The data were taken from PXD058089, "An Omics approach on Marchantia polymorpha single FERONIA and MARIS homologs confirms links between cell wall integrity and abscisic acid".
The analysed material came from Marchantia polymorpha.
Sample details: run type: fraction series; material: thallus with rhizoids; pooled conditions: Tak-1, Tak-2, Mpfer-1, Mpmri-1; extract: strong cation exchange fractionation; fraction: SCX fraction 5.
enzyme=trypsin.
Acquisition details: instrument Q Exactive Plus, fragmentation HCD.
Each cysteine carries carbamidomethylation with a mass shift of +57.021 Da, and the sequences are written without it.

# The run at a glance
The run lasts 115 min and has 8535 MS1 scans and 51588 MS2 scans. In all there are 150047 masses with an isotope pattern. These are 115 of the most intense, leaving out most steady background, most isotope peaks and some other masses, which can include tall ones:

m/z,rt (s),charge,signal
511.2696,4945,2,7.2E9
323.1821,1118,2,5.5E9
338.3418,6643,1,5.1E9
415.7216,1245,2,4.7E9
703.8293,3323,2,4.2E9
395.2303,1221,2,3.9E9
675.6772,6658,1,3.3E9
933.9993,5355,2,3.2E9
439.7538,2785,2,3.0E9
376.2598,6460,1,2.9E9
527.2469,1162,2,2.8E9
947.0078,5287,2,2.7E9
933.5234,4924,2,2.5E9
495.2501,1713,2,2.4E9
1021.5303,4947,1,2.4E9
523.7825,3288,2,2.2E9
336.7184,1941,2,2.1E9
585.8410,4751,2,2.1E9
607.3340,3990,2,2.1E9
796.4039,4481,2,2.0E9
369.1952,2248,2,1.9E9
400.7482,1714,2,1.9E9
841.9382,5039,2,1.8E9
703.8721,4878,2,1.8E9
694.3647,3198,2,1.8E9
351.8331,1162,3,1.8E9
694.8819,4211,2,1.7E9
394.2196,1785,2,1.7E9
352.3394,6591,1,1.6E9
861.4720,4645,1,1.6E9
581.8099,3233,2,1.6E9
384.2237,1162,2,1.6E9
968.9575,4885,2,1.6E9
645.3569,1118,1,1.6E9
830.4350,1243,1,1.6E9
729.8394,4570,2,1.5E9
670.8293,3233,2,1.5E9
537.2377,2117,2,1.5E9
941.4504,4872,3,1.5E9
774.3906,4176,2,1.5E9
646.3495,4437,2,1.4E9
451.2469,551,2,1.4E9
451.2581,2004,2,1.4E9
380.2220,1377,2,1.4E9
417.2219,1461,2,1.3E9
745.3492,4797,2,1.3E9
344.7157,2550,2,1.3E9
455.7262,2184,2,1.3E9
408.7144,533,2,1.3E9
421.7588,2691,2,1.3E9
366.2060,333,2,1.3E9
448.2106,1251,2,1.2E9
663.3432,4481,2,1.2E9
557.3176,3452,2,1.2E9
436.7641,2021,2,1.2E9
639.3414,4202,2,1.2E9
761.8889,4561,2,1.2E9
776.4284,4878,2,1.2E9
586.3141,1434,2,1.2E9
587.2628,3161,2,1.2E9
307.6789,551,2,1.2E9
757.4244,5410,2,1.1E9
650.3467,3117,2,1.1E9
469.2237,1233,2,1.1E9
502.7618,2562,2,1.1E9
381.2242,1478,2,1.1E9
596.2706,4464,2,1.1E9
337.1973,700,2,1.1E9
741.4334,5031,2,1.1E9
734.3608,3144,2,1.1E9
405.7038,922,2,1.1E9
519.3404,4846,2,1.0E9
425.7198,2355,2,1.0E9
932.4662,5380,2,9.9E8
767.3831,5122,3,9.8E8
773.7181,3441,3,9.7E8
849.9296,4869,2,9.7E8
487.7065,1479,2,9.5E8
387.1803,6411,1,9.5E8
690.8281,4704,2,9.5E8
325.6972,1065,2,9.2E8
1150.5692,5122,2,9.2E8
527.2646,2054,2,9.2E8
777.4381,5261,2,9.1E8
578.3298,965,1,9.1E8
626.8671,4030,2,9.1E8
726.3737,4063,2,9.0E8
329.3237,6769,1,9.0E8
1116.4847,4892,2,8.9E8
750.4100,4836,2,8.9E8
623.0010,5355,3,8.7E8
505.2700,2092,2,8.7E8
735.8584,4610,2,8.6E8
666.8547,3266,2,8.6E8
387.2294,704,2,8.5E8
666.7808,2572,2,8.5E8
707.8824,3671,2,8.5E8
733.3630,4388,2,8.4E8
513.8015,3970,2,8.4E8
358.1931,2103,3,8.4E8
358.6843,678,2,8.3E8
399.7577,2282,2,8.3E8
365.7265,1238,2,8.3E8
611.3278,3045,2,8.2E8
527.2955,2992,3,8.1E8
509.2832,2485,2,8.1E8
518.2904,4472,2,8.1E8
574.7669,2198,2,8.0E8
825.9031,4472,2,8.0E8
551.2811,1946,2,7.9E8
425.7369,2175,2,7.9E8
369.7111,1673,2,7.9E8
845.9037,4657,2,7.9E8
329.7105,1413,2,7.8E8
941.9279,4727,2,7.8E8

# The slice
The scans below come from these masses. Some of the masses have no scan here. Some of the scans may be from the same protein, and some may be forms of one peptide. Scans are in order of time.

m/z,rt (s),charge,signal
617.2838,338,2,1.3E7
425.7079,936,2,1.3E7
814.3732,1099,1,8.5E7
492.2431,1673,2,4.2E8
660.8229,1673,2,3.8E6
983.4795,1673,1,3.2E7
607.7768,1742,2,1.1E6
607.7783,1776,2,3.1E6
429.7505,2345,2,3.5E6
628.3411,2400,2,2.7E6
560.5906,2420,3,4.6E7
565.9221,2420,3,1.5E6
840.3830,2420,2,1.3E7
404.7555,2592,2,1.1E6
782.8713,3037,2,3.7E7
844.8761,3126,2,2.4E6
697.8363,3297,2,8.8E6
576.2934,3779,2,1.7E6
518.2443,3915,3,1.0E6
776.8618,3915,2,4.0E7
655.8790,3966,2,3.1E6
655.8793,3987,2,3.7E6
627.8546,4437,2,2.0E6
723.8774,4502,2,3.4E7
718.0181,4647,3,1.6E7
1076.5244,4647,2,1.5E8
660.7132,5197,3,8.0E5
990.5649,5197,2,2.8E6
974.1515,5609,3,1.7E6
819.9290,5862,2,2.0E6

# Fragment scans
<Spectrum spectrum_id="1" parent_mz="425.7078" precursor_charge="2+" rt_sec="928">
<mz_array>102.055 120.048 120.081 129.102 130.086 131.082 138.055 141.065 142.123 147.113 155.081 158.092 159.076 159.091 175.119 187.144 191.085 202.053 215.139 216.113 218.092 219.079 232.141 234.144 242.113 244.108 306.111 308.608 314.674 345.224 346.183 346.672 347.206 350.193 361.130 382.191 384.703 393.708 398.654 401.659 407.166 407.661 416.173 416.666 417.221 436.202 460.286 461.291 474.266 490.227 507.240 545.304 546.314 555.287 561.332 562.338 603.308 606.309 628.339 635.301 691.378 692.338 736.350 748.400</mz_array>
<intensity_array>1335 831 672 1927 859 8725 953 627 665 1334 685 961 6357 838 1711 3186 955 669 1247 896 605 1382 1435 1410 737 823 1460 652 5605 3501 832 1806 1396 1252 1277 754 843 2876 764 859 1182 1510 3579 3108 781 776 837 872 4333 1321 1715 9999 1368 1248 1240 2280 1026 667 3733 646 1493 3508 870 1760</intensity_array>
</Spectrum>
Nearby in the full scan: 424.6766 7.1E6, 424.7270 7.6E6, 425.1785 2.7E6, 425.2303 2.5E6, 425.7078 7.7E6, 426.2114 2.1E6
Explained peaks: 545.304 = y5 | 131.082 = a2 | 159.076 = b2 | 314.674 = y6-CH4SO 2+ | 474.266 = y4 | 628.339 = y6-CH4SO | 692.338 = y6 | 345.224 = y3 | 393.708 = prec-CH4SO 2+ | 346.672 = y6 2+ | 175.119 = y1 | 306.111 = b3 | 232.141 = y2 | 102.055 = imm. E | 350.193 = y7-CH4SO 2+ | 158.092 = y1-NH3 | 382.191 = y7 2+ | 242.113 = b3-CH4SO | 141.065 = b2-H2O
Shortlist:
1. SAM(+15.99)AELGR (0.99)
From: uracil phosphoribosyltransferase (Mp_6g03290, A0AAF6BN35)

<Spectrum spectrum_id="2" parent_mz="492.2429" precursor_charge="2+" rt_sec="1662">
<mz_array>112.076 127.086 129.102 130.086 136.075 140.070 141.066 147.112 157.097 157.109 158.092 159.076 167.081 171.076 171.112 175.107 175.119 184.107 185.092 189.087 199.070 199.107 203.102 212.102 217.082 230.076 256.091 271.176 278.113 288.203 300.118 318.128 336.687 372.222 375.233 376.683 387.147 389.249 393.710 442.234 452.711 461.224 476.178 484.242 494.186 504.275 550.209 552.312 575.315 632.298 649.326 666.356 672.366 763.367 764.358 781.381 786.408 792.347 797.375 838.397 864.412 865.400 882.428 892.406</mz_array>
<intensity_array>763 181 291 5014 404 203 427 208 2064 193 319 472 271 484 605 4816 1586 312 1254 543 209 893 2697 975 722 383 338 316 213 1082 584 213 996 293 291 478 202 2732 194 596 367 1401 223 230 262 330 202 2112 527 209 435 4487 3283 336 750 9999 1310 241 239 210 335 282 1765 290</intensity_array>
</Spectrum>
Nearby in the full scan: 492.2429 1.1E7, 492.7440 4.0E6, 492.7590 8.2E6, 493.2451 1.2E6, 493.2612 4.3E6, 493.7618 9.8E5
Explained peaks: 781.381 = y6 | 175.107 = a2 | 666.356 = y5 | 389.249 = y3 | 203.102 = b2 | 552.312 = y4 | 882.428 = y7 | 175.119 = y1 | 185.092 = b2-H2O | 288.203 = y2 | 764.358 = y6-NH3 | 217.082 = internal TD | 300.118 = b3-H2O | 189.087 = internal TD-CO | 649.326 = y5-NH3 | 136.075 = imm. Y | 230.076 = internal DN | 763.367 = y6-H2O | 864.412 = y7-H2O | 158.092 = y1-NH3 | 271.176 = y2-NH3 | 372.222 = y3-NH3 | 865.400 = y7-NH3 | 494.186 = internal TDNY | 318.128 = b3 | 278.113 = internal NY | 199.070 = internal TD-H2O | 157.109 = y1-H2O
Shortlist:
1. TTDNYTLR (0.99)
From: Small ribosomal subunit protein eS1 (AXG93_4666s1090, A0A176W283)
Likely interfering peptide: TPNPAEVTR (2+, m/z 492.76): 199.107 = b2 | 375.233 = y3 | 504.275 = y4 | 575.315 = y5 | 672.366 = y6 | 786.408 = y7

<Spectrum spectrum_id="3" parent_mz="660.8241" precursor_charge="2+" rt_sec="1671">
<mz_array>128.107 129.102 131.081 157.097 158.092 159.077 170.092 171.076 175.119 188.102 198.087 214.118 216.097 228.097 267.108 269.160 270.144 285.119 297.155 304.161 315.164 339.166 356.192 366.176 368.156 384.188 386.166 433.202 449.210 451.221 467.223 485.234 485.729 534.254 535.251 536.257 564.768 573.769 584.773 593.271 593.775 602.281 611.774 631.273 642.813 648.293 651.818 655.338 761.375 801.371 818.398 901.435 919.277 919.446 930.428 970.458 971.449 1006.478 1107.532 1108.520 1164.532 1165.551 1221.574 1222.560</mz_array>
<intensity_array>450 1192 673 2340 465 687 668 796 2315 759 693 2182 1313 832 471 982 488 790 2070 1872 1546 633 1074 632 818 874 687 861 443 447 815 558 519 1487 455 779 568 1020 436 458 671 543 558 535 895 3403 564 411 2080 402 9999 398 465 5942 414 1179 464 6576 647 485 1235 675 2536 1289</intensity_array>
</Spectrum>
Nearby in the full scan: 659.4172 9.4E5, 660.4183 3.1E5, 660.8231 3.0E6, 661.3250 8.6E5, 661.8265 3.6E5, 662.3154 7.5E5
Explained peaks: 818.398 = y7 | 1006.478 = y9 | 919.446 = y8 | 648.293 = y5 | 1221.574 = y12 | 157.097 = b2 | 175.119 = y1 | 214.118 = b3 | 761.375 = y6 | 297.155 = b4-H2O | 304.161 = y2 | 315.164 = b4 | 534.254 = y4 | 216.097 = internal NT | 129.102 = a2 | 573.769 = y11-H2O 2+ | 384.188 = b5-H2O | 433.202 = y3 | 188.102 = internal NT-CO | 198.087 = internal NT-H2O | 159.077 = internal GT | 131.081 = internal GT-CO | 1107.532 = y10 | 651.818 = prec-H2O 2+ | 485.234 = b6-H2O | 602.281 = y12-H2O 2+ | 631.273 = y5-NH3 | 158.092 = y1-NH3 | 451.221 = y8-H2O 2+ | 655.338 = b8-H2O | 801.371 = y7-NH3 | 901.435 = y8-H2O
Shortlist:
1. VGGTSTGLNTEER (0.99)
From: Methyltransferase domain-containing protein (Mp_7g18350, A0AAF6C128)

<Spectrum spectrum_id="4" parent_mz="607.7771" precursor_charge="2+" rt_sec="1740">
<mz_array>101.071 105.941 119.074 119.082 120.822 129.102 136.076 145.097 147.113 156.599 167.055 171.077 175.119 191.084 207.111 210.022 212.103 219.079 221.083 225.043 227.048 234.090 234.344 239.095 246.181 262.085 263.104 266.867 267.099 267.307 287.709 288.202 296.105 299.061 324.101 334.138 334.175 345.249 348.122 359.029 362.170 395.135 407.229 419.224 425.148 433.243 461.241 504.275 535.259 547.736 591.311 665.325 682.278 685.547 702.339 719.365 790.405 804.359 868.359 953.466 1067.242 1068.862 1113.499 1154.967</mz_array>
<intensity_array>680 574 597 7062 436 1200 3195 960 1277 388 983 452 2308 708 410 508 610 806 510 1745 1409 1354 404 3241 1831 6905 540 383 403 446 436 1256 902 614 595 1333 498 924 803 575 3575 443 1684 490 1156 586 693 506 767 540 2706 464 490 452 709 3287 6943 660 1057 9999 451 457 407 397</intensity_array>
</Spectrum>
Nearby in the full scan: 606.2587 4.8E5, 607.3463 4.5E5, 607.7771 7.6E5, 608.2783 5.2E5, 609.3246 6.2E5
Explained peaks: 953.466 = y8 | 790.405 = y7 | 262.085 = b2 | 719.365 = y6 | 136.076 = imm. Y | 591.311 = y5 | 175.119 = y1 | 234.090 = a2 | 288.202 = y2 | 425.148 = b3 | 296.105 = internal CY-CO | 702.339 = y6-NH3 | 101.071 = imm. Q | 324.101 = internal CY | 504.275 = y4 | 395.135 = internal CYA | 1113.499 = y9
Shortlist:
1. TCYAQSSQ(+0.98)IR (0.98)
From: Small ribosomal subunit protein eS1 (AXG93_4666s1090, A0A176W283)

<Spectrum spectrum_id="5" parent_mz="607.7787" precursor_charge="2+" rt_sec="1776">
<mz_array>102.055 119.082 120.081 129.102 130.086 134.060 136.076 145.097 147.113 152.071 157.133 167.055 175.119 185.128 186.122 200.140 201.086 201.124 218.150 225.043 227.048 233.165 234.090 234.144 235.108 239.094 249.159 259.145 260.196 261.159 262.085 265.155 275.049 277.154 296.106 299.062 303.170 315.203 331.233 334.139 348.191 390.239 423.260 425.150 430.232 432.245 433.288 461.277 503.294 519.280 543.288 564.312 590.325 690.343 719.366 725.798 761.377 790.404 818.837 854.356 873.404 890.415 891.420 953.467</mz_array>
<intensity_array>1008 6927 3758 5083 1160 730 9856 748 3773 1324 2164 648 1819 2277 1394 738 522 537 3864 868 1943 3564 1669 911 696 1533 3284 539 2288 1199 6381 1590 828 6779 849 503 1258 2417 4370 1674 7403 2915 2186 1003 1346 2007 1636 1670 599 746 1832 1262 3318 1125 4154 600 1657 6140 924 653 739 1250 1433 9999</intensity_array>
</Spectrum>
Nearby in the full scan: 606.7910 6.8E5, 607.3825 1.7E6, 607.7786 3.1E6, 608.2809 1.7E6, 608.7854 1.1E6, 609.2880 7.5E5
The same precursor as scan 4. A modification may sit on another residue here, which would move the fragments between the two sites. Shared peaks include that scan's b2, b3, y1, y6, y7 and y8.
Explained peaks: 953.467 = y8 | 136.076 = imm. Y | 262.085 = b2 | 790.404 = y7 | 719.366 = y6 | 590.325 = y5 | 175.119 = y1 | 234.090 = a2 | 425.150 = b3 | 503.294 = y4
Shortlist:
1. TCYAQ(+0.98)SSQIR (0.99)
From: Small ribosomal subunit protein eS1 (AXG93_4666s1090, A0A176W283)

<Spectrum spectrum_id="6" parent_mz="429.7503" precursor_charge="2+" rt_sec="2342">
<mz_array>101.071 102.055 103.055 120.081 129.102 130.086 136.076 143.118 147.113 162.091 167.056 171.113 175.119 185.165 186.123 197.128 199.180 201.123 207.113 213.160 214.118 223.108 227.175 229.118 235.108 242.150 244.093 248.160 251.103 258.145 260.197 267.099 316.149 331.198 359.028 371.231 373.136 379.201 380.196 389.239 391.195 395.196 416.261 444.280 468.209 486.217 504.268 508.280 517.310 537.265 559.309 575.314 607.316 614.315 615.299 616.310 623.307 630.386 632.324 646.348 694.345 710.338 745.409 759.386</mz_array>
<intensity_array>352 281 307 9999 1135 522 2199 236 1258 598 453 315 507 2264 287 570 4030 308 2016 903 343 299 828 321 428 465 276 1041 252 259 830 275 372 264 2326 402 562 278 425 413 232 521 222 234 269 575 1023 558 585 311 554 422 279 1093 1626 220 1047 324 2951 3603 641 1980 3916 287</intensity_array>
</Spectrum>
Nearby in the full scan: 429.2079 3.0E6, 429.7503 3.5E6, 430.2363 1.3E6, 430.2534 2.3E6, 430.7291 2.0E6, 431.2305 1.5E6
Explained peaks: 199.180 = a2 | 745.409 = y6 | 632.324 = y5 | 615.299 = y5-NH3 | 147.113 = y1 | 129.102 = y1-H2O | 614.315 = y5-H2O | 504.268 = y4 | 260.197 = y2 | 227.175 = b2 | 486.217 = internal LQDE | 373.136 = internal QDE | 130.086 = y1-NH3 | 389.239 = y3 | 371.231 = y3-H2O | 101.071 = imm. Q | 102.055 = imm. E
Shortlist:
1. ILQDELK (0.99)
From: Myb/SANT-like DNA-binding domain-containing protein (AXG93_2145s1310, A0A176W032)
Likely interfering peptide: FSDIM(+15.99)TK (2+, m/z 429.21): 235.108 = b2 | 248.160 = y2 | 395.196 = y3 | 508.280 = y4 | 623.307 = y5 | 710.338 = y6

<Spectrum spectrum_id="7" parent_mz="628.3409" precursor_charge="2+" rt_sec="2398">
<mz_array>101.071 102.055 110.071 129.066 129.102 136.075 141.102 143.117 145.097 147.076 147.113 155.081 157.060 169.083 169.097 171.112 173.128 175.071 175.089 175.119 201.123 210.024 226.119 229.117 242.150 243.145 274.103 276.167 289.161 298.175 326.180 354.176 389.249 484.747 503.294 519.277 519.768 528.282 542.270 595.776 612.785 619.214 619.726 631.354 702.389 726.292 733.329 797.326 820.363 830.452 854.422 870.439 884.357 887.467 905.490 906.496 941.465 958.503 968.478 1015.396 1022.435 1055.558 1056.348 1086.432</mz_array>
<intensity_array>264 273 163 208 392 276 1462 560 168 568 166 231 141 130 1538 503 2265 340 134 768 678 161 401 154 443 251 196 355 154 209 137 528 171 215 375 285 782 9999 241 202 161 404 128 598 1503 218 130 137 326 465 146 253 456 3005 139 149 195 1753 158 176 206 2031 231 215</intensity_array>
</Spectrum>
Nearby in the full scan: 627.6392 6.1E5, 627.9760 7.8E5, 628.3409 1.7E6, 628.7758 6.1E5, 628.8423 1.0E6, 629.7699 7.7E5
Explained peaks: 528.282 = y10 2+ | 887.467 = y8 | 173.128 = a2 | 1055.558 = y10 | 958.503 = y9 | 169.097 = internal PA | 702.389 = y6 | 141.102 = internal PA-CO | 519.768 = y10-NH3 2+ | 175.119 = y1 | 201.123 = b2 | 631.354 = y5 | 354.176 = internal PAGQ | 830.452 = y7 | 226.119 = internal PAG | 503.294 = y4 | 276.167 = y2 | 519.277 = y10-H2O 2+ | 101.071 = imm. Q | 870.439 = y8-NH3 | 298.175 = b3 | 129.066 = internal AG | 389.249 = y3
Shortlist:
1. SLPAGQAQNLTR (0.99)
From: BHLH domain-containing protein (MARPO_0018s0018, A0A2R6XFE7)
Likely interfering peptide: AVAMSATDGM(+15.99)MR (2+, m/z 628.77): 171.112 = b2 | 242.150 = b3 | 726.292 = y6 | 797.326 = y7 | 884.357 = y8 | 1015.396 = y9 | 1086.432 = y10

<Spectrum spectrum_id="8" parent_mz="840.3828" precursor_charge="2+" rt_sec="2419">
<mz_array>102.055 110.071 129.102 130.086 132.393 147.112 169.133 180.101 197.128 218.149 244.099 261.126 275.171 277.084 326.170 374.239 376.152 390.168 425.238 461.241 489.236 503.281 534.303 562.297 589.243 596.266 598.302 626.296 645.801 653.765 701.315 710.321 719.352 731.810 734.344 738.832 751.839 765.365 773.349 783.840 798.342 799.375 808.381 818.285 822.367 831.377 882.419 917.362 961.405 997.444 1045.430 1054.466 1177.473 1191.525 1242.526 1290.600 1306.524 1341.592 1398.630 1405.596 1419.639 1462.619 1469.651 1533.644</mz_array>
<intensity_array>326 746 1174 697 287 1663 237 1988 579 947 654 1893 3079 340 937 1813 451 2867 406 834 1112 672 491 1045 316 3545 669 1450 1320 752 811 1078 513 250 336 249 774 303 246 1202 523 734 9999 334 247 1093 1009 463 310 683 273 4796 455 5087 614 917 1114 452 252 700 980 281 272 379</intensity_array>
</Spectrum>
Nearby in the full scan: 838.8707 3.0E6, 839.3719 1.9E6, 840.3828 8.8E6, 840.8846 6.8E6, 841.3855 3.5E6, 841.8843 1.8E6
Explained peaks: 808.381 = prec-CH4SO 2+ | 1191.525 = y11 | 1054.466 = y10 | 596.266 = y11 2+ | 275.171 = y3 | 390.168 = b3 | 261.126 = b2 | 374.239 = y4 | 147.112 = y1 | 626.296 = b5 | 645.801 = y12 2+ | 783.840 = y14 2+ | 129.102 = y1-H2O | 1306.524 = b11 | 489.236 = b4 | 831.377 = prec-H2O 2+ | 710.321 = y13 2+ | 562.297 = b5-CH4SO | 882.419 = y8 | 1419.639 = y13 | 218.149 = y2 | 326.170 = b3-CH4SO | 1290.600 = y12 | 461.241 = a4 | 701.315 = y13-H2O 2+ | 751.839 = y14-CH4SO 2+ | 653.765 = b11 2+ | 110.071 = imm. H | 1405.596 = b12 | 130.086 = y1-NH3 | 997.444 = y9 | 503.281 = y5 | 598.302 = a5 | 1242.526 = b11-CH4SO | 197.128 = b2-CH4SO | 798.342 = b7 | 719.352 = y7 | 1177.473 = b10 | 1341.592 = b12-CH4SO | 376.152 = internal M(+15.99)EV | 425.238 = b4-CH4SO | 1533.644 = b14 | 277.084 = internal M(+15.99)E | 734.344 = b7-CH4SO | 102.055 = imm. E | 589.243 = b10 2+ | 961.405 = b8 | 1462.619 = b13 | 1469.651 = b14-CH4SO | 731.810 = b13 2+
Shortlist:
1. LM(+15.99)EVHGDYSEEVGAK (0.99)
From: Small ribosomal subunit protein eS1 (AXG93_4666s1090, A0A176W283)

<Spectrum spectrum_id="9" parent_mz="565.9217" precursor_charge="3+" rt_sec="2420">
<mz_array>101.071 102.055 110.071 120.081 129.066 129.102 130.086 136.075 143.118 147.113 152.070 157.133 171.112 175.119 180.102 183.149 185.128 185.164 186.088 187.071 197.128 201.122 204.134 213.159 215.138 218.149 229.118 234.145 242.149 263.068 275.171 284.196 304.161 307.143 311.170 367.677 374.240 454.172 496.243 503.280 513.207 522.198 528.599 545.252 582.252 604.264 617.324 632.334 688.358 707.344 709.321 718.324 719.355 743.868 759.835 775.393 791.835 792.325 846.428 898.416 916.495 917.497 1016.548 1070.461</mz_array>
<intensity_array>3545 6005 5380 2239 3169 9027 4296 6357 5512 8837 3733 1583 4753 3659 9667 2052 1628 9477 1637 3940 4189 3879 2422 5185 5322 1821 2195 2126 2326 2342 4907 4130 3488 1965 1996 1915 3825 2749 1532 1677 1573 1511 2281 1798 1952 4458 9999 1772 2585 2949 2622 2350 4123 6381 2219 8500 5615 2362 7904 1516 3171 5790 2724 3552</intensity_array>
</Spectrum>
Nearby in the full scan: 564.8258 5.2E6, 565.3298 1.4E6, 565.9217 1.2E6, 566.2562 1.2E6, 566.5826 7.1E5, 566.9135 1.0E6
Explained peaks: nothing assigned
Shortlist: no confident match

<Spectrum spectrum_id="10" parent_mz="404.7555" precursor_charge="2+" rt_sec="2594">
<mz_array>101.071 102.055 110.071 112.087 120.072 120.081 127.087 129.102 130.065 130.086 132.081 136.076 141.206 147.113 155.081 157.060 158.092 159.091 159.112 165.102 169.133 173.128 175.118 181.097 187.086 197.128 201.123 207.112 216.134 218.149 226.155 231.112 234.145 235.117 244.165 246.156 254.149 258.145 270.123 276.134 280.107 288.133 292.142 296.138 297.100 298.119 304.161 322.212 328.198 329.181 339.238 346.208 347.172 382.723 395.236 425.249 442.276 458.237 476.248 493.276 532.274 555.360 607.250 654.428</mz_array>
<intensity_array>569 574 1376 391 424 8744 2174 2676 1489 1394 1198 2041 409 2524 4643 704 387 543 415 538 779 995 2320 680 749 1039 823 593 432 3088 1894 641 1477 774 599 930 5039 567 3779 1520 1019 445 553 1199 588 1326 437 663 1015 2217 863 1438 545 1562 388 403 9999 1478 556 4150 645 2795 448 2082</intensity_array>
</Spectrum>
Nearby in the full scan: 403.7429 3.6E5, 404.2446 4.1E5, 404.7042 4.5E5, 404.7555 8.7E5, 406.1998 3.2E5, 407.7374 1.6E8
Explained peaks: 442.276 = y4 | 254.149 = b3 | 155.081 = b2 | 555.360 = y5 | 175.118 = y1 | 127.087 = a2 | 654.428 = y6 | 226.155 = a3 | 328.198 = y3-NH3 | 246.156 = y2 | 425.249 = y4-NH3 | 112.087 = imm. R-NH3 | 158.092 = y1-NH3
Shortlist:
1. GPVIPVAR (0.75)
2. another sequence or form (0.25)
From: Uncharacterized protein (AXG93_3756s1050, A0A176VFB7), if the peptide is right

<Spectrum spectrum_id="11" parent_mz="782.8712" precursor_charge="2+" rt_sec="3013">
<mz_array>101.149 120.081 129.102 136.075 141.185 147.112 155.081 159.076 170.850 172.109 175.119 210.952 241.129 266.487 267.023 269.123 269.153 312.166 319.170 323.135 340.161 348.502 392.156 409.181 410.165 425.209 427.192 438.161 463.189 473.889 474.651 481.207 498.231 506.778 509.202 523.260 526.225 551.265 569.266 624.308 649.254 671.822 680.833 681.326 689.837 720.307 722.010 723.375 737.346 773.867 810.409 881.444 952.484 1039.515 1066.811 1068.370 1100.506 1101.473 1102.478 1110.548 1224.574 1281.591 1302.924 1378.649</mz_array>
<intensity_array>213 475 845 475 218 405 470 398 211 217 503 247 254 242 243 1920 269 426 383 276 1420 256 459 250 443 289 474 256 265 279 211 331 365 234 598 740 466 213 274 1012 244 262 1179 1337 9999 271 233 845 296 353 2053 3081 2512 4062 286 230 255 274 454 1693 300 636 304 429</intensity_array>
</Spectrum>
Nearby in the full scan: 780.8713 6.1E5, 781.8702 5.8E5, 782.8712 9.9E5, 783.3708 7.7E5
Explained peaks: 689.837 = y15 2+ | 1039.515 = y11 | 881.444 = y9 | 952.484 = y10 | 810.409 = y8 | 269.123 = internal PGN | 1110.548 = y12 | 340.161 = internal PGNA | 681.326 = y15-NH3 2+ | 680.833 = y15-H2O 2+ | 624.308 = y6 | 723.375 = y7 | 523.260 = y5 | 509.202 = b6-NH3 | 175.119 = y1 | 120.081 = imm. F | 427.192 = internal PGNAS | 155.081 = internal PG | 526.225 = b6 | 1378.649 = y15 | 159.076 = a2 | 319.170 = y3 | 498.231 = a6 | 773.867 = prec-H2O 2+ | 323.135 = b4-H2O | 438.161 = b5-NH3
Shortlist:
1. GEPGNASAASVTGFGSR (0.99)
From: phosphoenolpyruvate carboxykinase (ATP) (MARPO_0012s0074, A0A2R6XJ26)

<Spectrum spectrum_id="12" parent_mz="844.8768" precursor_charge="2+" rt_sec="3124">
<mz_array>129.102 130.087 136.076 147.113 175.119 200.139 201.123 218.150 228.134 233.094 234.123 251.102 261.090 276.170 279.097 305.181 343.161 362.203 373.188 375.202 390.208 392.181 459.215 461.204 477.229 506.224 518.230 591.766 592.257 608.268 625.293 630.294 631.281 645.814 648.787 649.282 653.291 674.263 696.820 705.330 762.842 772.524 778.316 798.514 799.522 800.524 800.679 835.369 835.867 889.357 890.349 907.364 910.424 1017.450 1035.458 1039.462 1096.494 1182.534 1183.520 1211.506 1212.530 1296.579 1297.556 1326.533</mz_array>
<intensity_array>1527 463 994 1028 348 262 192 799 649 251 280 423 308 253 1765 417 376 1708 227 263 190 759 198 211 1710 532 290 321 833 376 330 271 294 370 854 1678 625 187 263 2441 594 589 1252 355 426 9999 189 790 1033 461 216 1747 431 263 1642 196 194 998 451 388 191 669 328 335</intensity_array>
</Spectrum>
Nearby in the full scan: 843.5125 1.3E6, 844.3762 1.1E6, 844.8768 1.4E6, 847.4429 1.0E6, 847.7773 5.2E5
Explained peaks: nothing assigned
Shortlist: no reliable match

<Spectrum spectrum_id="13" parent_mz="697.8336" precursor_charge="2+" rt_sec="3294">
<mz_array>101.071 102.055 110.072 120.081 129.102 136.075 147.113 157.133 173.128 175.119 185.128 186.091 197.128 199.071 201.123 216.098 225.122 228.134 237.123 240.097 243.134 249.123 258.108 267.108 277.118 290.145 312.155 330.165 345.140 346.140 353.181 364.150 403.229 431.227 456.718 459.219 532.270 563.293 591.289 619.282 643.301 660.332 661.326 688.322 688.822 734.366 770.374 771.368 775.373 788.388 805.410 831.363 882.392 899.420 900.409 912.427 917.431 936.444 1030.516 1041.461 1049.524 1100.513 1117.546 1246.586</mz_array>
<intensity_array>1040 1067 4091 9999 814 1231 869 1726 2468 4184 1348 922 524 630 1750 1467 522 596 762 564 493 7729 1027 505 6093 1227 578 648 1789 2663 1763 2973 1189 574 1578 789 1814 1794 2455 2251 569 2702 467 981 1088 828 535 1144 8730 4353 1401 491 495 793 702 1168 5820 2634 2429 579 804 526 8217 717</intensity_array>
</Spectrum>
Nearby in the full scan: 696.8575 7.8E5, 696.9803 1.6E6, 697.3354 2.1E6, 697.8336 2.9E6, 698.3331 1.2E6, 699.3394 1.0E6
Explained peaks: 120.081 = imm. F | 1117.546 = y9 | 249.123 = a2 | 277.118 = b2 | 917.431 = y7 | 788.388 = y6 | 175.119 = y1 | 364.150 = b3 | 660.332 = y5 | 346.140 = b3-H2O | 173.128 = internal SL-CO | 1030.516 = y8 | 532.270 = y4 | 201.123 = internal SL | 290.145 = y2 | 403.229 = y3 | 771.368 = y6-NH3 | 688.822 = prec-NH3 2+ | 102.055 = imm. E | 101.071 = imm. Q | 258.108 = internal EQ | 688.322 = prec-H2O 2+ | 899.420 = y7-H2O | 459.219 = y7 2+ | 1246.586 = y10 | 900.409 = y7-NH3 | 330.165 = internal ESL | 312.155 = internal ESL-H2O | 643.301 = y5-NH3 | 240.097 = internal EQ-H2O | 770.374 = y6-H2O | 1100.513 = y9-NH3 | 225.122 = internal LE-H2O | 243.134 = internal LE
Shortlist:
1. FESLEQQELDR as its M+1 isotope (0.99)
From: Golgi apparatus membrane protein TVP23 (Mp_4g19720, A0AAF6BBQ2)

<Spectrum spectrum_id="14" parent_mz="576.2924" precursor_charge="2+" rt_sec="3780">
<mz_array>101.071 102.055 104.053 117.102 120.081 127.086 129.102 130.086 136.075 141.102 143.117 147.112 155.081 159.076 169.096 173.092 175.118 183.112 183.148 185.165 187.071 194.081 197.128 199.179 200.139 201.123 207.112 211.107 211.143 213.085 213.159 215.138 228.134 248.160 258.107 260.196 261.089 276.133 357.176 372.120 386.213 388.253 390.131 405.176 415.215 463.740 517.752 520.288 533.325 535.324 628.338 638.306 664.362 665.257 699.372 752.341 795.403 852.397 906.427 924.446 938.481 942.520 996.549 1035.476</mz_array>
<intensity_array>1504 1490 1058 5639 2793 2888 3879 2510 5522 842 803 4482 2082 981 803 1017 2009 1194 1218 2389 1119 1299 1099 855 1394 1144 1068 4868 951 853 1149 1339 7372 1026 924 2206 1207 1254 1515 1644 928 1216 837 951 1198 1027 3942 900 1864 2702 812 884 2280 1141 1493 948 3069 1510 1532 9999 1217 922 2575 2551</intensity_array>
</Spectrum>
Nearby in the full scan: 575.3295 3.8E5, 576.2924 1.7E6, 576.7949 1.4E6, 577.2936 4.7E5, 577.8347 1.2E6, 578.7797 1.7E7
Explained peaks: 924.446 = y7 | 228.134 = b2 | 211.107 = b2-NH3 | 147.112 = y1 | 517.752 = y8-H2O 2+ | 129.102 = y1-H2O | 795.403 = y6 | 120.081 = imm. F | 535.324 = y4 | 1035.476 = y8-NH3 | 130.086 = y1-NH3 | 664.362 = y5 | 260.196 = y2 | 372.120 = internal EME-H2O | 906.427 = y7-H2O | 357.176 = b3 | 101.071 = imm. Q | 102.055 = imm. E | 200.139 = a2 | 276.133 = internal FQ | 388.253 = y3 | 261.089 = internal EM | 104.053 = imm. M | 405.176 = internal EFQ | 258.107 = internal QE | 390.131 = internal EME
Shortlist:
1. VQEMEFQIK (0.99)
From: BHLH domain-containing protein (MARPO_0018s0018, A0A2R6XFE7)

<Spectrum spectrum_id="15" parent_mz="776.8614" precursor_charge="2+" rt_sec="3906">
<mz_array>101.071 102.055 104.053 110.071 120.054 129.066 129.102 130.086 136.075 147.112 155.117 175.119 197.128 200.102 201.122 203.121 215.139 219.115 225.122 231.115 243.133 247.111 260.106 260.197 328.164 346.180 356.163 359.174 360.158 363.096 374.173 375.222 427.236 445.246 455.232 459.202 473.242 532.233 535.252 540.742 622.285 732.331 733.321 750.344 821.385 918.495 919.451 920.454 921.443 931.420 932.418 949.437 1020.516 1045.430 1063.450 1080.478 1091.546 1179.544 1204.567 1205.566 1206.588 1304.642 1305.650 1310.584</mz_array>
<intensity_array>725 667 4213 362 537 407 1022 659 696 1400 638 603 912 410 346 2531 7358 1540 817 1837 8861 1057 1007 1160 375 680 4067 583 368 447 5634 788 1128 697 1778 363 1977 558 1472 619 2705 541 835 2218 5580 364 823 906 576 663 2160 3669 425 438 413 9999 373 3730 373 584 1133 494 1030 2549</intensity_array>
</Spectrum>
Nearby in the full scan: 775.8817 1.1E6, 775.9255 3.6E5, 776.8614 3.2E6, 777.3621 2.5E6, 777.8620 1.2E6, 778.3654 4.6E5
Explained peaks: 1080.478 = y9 | 243.133 = b2 | 215.139 = a2 | 374.173 = b3 | 821.385 = y7 | 104.053 = imm. M | 356.163 = b3-H2O | 1179.544 = y10 | 949.437 = y8 | 622.285 = y5 | 1310.584 = y11 | 203.121 = internal MV-CO | 750.344 = y6 | 932.418 = y8-NH3 | 473.242 = b4 | 231.115 = internal MV | 455.232 = b4-H2O | 535.252 = y4 | 147.112 = y1 | 260.197 = y2 | 129.102 = y1-H2O | 260.106 = internal MQ | 733.321 = y6-NH3 | 225.122 = b2-H2O | 375.222 = y3 | 101.071 = imm. Q | 445.246 = a4 | 346.180 = a3 | 102.055 = a1 | 130.086 = y1-NH3 | 540.742 = y9 2+ | 359.174 = internal VMQ | 532.233 = y9-NH3 2+ | 363.096 = internal SCD | 1063.450 = y9-NH3 | 200.102 = internal QA | 459.202 = internal MQAQ
Shortlist:
1. EIMVMQAQSCDLK (0.99)
From: Small ribosomal subunit protein eS1 (AXG93_4666s1090, A0A176W283)

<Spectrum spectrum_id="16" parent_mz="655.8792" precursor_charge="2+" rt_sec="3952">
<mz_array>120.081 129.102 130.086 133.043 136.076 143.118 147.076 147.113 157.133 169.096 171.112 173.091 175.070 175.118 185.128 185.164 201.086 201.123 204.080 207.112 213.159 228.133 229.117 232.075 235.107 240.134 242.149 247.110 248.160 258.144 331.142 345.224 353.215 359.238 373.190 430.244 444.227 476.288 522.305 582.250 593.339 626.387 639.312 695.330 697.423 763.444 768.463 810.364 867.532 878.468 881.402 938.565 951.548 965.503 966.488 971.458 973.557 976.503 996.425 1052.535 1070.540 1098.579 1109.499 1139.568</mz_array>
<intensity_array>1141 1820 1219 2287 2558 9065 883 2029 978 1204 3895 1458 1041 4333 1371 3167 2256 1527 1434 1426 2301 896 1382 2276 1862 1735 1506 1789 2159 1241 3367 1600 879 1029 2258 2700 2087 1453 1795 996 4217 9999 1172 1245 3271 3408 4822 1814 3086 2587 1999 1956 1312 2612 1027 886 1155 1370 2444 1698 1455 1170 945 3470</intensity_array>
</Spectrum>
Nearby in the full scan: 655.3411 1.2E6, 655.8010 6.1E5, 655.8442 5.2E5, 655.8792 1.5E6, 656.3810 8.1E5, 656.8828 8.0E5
Explained peaks: 626.387 = y6 | 768.463 = y8 | 331.142 = internal CAV | 697.423 = y7 | 185.164 = a2 | 867.532 = y9 | 213.159 = b2 | 133.043 = imm. C(cam) | 373.190 = b3 | 248.160 = y2 | 444.227 = b4 | 147.113 = y1 | 938.565 = y10 | 129.102 = y1-H2O | 240.134 = internal AAP | 242.149 = internal AVA | 130.086 = y1-NH3
Shortlist:
1. VICAVAAPPALTK (0.99)
From: uracil phosphoribosyltransferase (Mp_6g03290, A0AAF6BN35)

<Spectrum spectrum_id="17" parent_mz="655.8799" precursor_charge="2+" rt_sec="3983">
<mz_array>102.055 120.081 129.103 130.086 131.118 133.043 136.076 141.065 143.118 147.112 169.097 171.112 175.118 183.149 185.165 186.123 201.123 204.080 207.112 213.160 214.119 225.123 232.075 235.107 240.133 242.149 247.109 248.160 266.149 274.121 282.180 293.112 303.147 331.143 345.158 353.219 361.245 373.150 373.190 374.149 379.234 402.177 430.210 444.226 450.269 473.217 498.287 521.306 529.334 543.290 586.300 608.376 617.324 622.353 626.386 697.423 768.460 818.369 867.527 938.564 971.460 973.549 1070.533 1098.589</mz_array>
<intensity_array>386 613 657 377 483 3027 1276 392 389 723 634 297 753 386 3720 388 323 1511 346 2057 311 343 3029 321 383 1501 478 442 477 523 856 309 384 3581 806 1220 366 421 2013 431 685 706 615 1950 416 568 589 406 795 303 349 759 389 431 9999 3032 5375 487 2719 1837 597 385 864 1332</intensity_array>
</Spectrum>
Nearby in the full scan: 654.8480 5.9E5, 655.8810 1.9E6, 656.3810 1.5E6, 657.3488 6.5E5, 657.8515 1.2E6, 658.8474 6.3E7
The same precursor as scan 16. The peaks in common include that scan's b4, y1, y2, y6, y7, y8, y9 and y10.
Explained peaks: 626.386 = y6 | 768.460 = y8 | 185.165 = a2 | 331.143 = internal CAV | 697.423 = y7 | 232.075 = internal CA | 133.043 = imm. C(cam) | 867.527 = y9 | 213.160 = b2 | 373.190 = b3 | 444.226 = b4 | 938.564 = y10 | 204.080 = internal CA-CO | 242.149 = internal AVA | 1098.589 = y11 | 282.180 = internal PAL | 345.158 = internal ICA | 529.334 = y5 | 608.376 = y6-H2O | 147.112 = y1 | 402.177 = internal CAVA | 379.234 = internal PPAL | 129.103 = y1-H2O | 169.097 = internal AP | 274.121 = internal IC | 266.149 = internal APP | 248.160 = y2 | 143.118 = internal AV-CO | 240.133 = internal AAP | 130.086 = y1-NH3 | 361.245 = y3 | 543.290 = b5 | 171.112 = internal AV
Shortlist:
1. VICAVAAPPALTK (0.99)
From: uracil phosphoribosyltransferase (Mp_6g03290, A0AAF6BN35)

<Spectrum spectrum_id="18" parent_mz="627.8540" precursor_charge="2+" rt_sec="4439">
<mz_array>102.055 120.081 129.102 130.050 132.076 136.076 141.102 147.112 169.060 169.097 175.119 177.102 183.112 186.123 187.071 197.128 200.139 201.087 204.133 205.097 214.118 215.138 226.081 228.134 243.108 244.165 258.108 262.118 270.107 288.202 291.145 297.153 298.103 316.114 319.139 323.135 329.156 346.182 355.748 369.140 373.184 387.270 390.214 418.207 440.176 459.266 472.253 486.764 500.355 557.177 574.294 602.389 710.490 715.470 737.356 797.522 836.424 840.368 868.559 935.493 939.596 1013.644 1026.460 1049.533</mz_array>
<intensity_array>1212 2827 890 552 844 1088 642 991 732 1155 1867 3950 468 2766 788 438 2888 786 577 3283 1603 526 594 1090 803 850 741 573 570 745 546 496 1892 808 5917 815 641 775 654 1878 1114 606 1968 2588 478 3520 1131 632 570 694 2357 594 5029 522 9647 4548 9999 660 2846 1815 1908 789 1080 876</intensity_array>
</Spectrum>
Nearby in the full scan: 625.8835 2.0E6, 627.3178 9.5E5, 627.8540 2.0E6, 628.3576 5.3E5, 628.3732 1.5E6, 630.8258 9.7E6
Explained peaks: 710.490 = y6 | 797.522 = y7 | 868.559 = y8 | 939.596 = y9 | 298.103 = b3-H2O | 369.140 = b4-H2O | 175.119 = y1 | 102.055 = a1 | 316.114 = b3 | 187.071 = b2 | 288.202 = y2 | 258.108 = internal GEA | 169.060 = b2-H2O | 355.748 = y6 2+ | 387.270 = y3 | 500.355 = y4 | 440.176 = b5-H2O
Shortlist:
1. EGEAASPIIVLR (0.99)
From: Uncharacterized protein (AXG93_3756s1050, A0A176VFB7)

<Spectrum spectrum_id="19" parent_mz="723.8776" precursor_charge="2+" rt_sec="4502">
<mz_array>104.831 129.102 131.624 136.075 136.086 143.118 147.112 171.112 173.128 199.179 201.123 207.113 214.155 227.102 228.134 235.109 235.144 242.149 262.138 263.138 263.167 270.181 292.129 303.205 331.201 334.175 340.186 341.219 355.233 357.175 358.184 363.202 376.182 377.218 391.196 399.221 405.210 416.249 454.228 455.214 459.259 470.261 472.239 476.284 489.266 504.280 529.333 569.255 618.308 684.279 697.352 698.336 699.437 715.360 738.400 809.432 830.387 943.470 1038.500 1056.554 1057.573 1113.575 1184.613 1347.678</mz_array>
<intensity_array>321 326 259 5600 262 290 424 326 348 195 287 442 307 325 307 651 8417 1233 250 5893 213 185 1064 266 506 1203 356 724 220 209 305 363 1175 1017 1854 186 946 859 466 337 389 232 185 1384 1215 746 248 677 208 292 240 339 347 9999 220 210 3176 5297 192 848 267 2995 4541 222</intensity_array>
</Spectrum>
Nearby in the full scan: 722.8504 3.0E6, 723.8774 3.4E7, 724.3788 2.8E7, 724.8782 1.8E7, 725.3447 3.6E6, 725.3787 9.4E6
Explained peaks: 715.360 = y6 | 235.144 = a2 | 263.138 = b2 | 136.075 = imm. Y | 943.470 = y8 | 1184.613 = y11 | 830.387 = y7 | 1113.575 = y10 | 391.196 = b4 | 476.284 = a5 | 242.149 = internal AGI | 489.266 = y4 | 334.175 = b3 | 376.182 = y3 | 292.129 = internal YAG | 405.210 = internal YAGI | 1056.554 = y9 | 504.280 = b5 | 569.255 = internal PELND | 235.109 = internal YA | 454.228 = internal PELN | 207.113 = internal YA-CO | 147.112 = y1 | 363.202 = a4 | 340.186 = internal PEL | 698.336 = y6-NH3 | 455.214 = internal IDPE | 171.112 = internal GI | 129.102 = y1-H2O | 227.102 = internal PE | 228.134 = internal LN | 358.184 = y6 2+ | 143.118 = internal GI-CO | 262.138 = y2 | 697.352 = y6-H2O | 1347.678 = y12 | 355.233 = internal AGII | 357.175 = internal ELN | 618.308 = y5 | 399.221 = internal GIID | 472.239 = y8 2+
Shortlist:
1. VYAGIIDPELNDK (0.99)
From: uracil phosphoribosyltransferase (Mp_6g03290, A0AAF6BN35)

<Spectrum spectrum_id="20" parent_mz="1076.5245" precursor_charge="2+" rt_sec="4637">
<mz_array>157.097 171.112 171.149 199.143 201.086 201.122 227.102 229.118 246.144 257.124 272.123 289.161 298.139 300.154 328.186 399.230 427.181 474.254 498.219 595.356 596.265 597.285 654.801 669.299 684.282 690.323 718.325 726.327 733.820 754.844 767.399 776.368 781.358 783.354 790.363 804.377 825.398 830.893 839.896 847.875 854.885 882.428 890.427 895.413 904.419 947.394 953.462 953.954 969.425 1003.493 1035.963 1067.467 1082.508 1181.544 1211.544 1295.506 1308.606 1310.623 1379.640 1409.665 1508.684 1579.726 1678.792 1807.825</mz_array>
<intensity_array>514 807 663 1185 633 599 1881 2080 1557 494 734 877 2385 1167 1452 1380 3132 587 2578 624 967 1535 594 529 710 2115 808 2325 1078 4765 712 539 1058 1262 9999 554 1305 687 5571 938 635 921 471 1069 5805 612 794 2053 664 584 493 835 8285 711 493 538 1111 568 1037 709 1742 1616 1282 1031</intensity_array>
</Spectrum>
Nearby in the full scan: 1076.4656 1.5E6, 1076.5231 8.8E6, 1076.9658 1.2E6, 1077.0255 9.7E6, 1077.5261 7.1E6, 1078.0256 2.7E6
Explained peaks: 790.363 = b15 2+ | 1082.508 = b10 | 904.419 = b17 2+ | 839.896 = b16 2+ | 754.844 = b14 2+ | 427.181 = internal AEPE | 498.219 = internal PEAEA | 298.139 = internal AEP | 690.323 = b13 2+ | 229.118 = internal VE | 953.954 = b18 2+ | 227.102 = internal EP | 1508.684 = b14 | 1579.726 = b15 | 246.144 = y3 | 597.285 = internal PEAEAV | 328.186 = internal VEV | 399.230 = b3 | 1678.792 = b16 | 199.143 = internal VV | 300.154 = internal EAV | 1308.606 = b12 | 895.413 = b17-H2O 2+ | 781.358 = b15-H2O 2+ | 1379.640 = b13 | 1807.825 = b17 | 882.428 = b8 | 171.112 = internal AV | 953.462 = b9 | 272.123 = internal VGD | 767.399 = b7 | 830.893 = b16-H2O 2+ | 171.149 = internal VV-CO | 201.086 = internal AE | 595.356 = b5 | 201.122 = internal VE-CO | 654.801 = b12 2+ | 474.254 = y5 | 1003.493 = b19 2+ | 157.097 = internal VG
Shortlist:
1. IERPVGDDAEPEAEAVEVVGA (0.99)
From: a variant or close relative of Small ribosomal subunit protein eS1 (AXG93_4666s1090, A0A176W283)

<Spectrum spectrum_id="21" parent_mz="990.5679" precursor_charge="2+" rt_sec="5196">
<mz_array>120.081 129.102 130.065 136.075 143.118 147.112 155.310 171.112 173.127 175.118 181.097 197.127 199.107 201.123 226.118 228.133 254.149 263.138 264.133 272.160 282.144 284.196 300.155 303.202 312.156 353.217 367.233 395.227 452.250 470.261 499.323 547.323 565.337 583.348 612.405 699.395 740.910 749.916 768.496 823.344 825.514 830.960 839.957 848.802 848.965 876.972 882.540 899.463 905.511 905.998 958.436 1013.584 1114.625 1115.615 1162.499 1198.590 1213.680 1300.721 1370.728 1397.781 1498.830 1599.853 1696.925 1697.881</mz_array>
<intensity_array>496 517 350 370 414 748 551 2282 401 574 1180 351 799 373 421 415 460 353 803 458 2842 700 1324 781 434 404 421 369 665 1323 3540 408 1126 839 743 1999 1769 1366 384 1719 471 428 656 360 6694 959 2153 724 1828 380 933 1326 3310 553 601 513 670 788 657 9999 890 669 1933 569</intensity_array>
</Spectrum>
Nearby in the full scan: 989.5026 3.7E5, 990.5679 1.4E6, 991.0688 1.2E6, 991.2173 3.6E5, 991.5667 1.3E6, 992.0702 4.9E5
Explained peaks: 1397.781 = y15 | 848.965 = y18 2+ | 499.323 = y5 | 1114.625 = y12 | 282.144 = internal PTT-H2O | 171.112 = b2 | 882.540 = y10 | 699.395 = y15 2+ | 1696.925 = y18 | 905.511 = y19 2+ | 740.910 = y16-H2O 2+ | 749.916 = y16 2+ | 1013.584 = y11 | 300.155 = internal PTT | 181.097 = internal PT-H2O | 565.337 = b6-H2O | 1498.830 = y16 | 583.348 = b6 | 199.107 = internal PT | 1300.721 = y14 | 303.202 = y3 | 147.112 = y1 | 612.405 = y6 | 284.196 = b3 | 1213.680 = y13 | 839.957 = y18-H2O 2+ | 129.102 = y1-H2O | 825.514 = y9 | 254.149 = internal PVG | 367.233 = internal GVLP | 143.118 = a2 | 353.217 = internal PVGV | 173.127 = internal VT-CO | 768.496 = y8 | 201.123 = internal VT | 197.127 = internal PV
Shortlist:
1. VALPTTPSVTMGGGVLPVGVK (0.99)
From: Myb/SANT-like DNA-binding domain-containing protein (AXG93_2145s1310, A0A176W032)

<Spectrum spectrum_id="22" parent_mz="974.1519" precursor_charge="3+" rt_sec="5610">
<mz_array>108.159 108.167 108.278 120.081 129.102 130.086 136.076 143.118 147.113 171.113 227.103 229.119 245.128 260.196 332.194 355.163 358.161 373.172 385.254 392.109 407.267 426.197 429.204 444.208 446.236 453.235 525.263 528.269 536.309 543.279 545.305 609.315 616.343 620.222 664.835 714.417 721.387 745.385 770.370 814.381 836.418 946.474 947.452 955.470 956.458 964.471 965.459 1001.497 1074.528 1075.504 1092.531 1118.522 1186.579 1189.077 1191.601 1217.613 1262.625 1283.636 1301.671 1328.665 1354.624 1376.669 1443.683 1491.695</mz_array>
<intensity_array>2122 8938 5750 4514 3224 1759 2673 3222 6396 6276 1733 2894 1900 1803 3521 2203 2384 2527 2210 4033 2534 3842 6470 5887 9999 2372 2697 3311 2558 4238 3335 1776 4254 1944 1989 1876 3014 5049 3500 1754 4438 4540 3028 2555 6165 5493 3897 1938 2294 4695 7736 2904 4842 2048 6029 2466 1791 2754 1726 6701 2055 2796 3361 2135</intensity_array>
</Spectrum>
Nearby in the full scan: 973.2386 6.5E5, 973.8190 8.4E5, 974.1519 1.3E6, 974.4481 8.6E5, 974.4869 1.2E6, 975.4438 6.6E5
Explained peaks: 1092.531 = y9 | 147.113 = y1 | 171.113 = b2 | 1191.601 = y10 | 964.471 = y8 | 1075.504 = y9-NH3 | 946.474 = y8-H2O | 120.081 = imm. F | 836.418 = y7 | 543.279 = b6 | 129.102 = y1-H2O | 143.118 = a2 | 947.452 = y8-NH3 | 721.387 = y6 | 1376.669 = y12 | 525.263 = b6-H2O | 536.309 = y4 | 955.470 = b10-NH3 | 407.267 = y3 | 373.172 = internal AVDS | 358.161 = internal ELD | 1074.528 = y9-H2O | 1491.695 = y13 | 1189.077 = y21 2+ | 260.196 = y2 | 1262.625 = y11 | 130.086 = y1-NH3
Shortlist:
1. VAVDSAPFANTLELDNAVQQDGQEFLK as its M+1 isotope (0.98)
From: ubiquitinyl hydrolase 1 (MARPO_0015s0043, A0A2R6XGL2)

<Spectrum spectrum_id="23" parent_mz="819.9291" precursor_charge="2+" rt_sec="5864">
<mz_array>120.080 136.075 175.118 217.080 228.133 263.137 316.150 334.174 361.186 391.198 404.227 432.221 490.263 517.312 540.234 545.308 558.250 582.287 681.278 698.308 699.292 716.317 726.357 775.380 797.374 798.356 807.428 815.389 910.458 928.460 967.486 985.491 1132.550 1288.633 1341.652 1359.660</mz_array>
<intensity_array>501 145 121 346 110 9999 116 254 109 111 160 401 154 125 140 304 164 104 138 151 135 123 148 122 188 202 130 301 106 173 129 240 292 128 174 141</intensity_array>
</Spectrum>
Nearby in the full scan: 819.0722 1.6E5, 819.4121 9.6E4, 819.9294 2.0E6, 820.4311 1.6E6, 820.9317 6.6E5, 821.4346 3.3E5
Explained peaks: nothing assigned
Shortlist: no confident match

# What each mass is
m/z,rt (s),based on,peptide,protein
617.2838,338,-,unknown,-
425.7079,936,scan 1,SAM(+15.99)AELGR,uracil phosphoribosyltransferase (A0AAF6BN35)
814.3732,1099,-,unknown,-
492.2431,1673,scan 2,TTDNYTLR,Small ribosomal subunit protein eS1 (A0A176W283)
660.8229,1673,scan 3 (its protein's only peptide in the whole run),VGGTSTGLNTEER,Methyltransferase domain-containing protein (A0AAF6C128) (rests on one peptide)
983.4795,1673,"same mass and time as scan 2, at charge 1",TTDNYTLR,Small ribosomal subunit protein eS1 (A0A176W283)
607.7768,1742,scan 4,TCYAQSSQ(+0.98)IR,Small ribosomal subunit protein eS1 (A0A176W283)
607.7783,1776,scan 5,TCYAQ(+0.98)SSQIR,Small ribosomal subunit protein eS1 (A0A176W283)
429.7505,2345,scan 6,ILQDELK,Myb/SANT-like DNA-binding domain-containing protein (A0A176W032)
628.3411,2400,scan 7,SLPAGQAQNLTR,BHLH domain-containing protein (A0A2R6XFE7)
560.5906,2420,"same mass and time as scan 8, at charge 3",LM(+15.99)EVHGDYSEEVGAK,Small ribosomal subunit protein eS1 (A0A176W283)
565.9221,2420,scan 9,unknown,-
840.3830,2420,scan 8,LM(+15.99)EVHGDYSEEVGAK,Small ribosomal subunit protein eS1 (A0A176W283)
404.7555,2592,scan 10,GPVIPVAR (uncertain),"Uncharacterized protein (A0A176VFB7), if the peptide is right"
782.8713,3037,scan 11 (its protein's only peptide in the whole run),GEPGNASAASVTGFGSR,phosphoenolpyruvate carboxykinase (ATP) (A0A2R6XJ26) (rests on one peptide)
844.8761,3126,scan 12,unknown,-
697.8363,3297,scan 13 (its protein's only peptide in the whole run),FESLEQQELDR as its M+1 isotope,Golgi apparatus membrane protein TVP23 (A0AAF6BBQ2) (rests on one peptide)
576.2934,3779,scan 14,VQEMEFQIK,BHLH domain-containing protein (A0A2R6XFE7)
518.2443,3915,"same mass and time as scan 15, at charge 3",EIMVMQAQSCDLK,Small ribosomal subunit protein eS1 (A0A176W283)
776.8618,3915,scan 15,EIMVMQAQSCDLK,Small ribosomal subunit protein eS1 (A0A176W283)
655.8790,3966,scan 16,VICAVAAPPALTK,uracil phosphoribosyltransferase (A0AAF6BN35)
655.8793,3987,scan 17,VICAVAAPPALTK,uracil phosphoribosyltransferase (A0AAF6BN35)
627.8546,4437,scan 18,EGEAASPIIVLR,Uncharacterized protein (A0A176VFB7)
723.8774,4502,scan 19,VYAGIIDPELNDK,uracil phosphoribosyltransferase (A0AAF6BN35)
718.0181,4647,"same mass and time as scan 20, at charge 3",IERPVGDDAEPEAEAVEVVGA,a variant or close relative of Small ribosomal subunit protein eS1 (A0A176W283)
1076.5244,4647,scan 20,IERPVGDDAEPEAEAVEVVGA,a variant or close relative of Small ribosomal subunit protein eS1 (A0A176W283)
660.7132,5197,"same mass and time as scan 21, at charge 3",VALPTTPSVTMGGGVLPVGVK,Myb/SANT-like DNA-binding domain-containing protein (A0A176W032)
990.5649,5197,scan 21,VALPTTPSVTMGGGVLPVGVK,Myb/SANT-like DNA-binding domain-containing protein (A0A176W032)
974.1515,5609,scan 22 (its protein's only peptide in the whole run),VAVDSAPFANTLELDNAVQQDGQEFLK as its M+1 isotope,ubiquitinyl hydrolase 1 (A0A2R6XGL2) (rests on one peptide)
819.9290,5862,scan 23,unknown,-

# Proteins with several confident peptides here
- Scans 1, 16, 17 and 19: 3 peptides of uracil phosphoribosyltransferase (Mp_6g03290, A0AAF6BN35). These scans cover residues 118-125, 249-261 and 271-283 of its 300 residues.
- Scans 2, 4, 5, 8, 15 and 20: 5 peptides of Small ribosomal subunit protein eS1 (AXG93_4666s1090, A0A176W283) or of its close relatives.
- Scans 6 and 21: 2 peptides of Myb/SANT-like DNA-binding domain-containing protein (AXG93_2145s1310, A0A176W032). These scans cover residues 8-28 and 384-390 of its 409 residues.
- Scans 7 and 14: 2 peptides of BHLH domain-containing protein (MARPO_0018s0018, A0A2R6XFE7). These scans cover residues 161-172 and 332-340 of its 509 residues.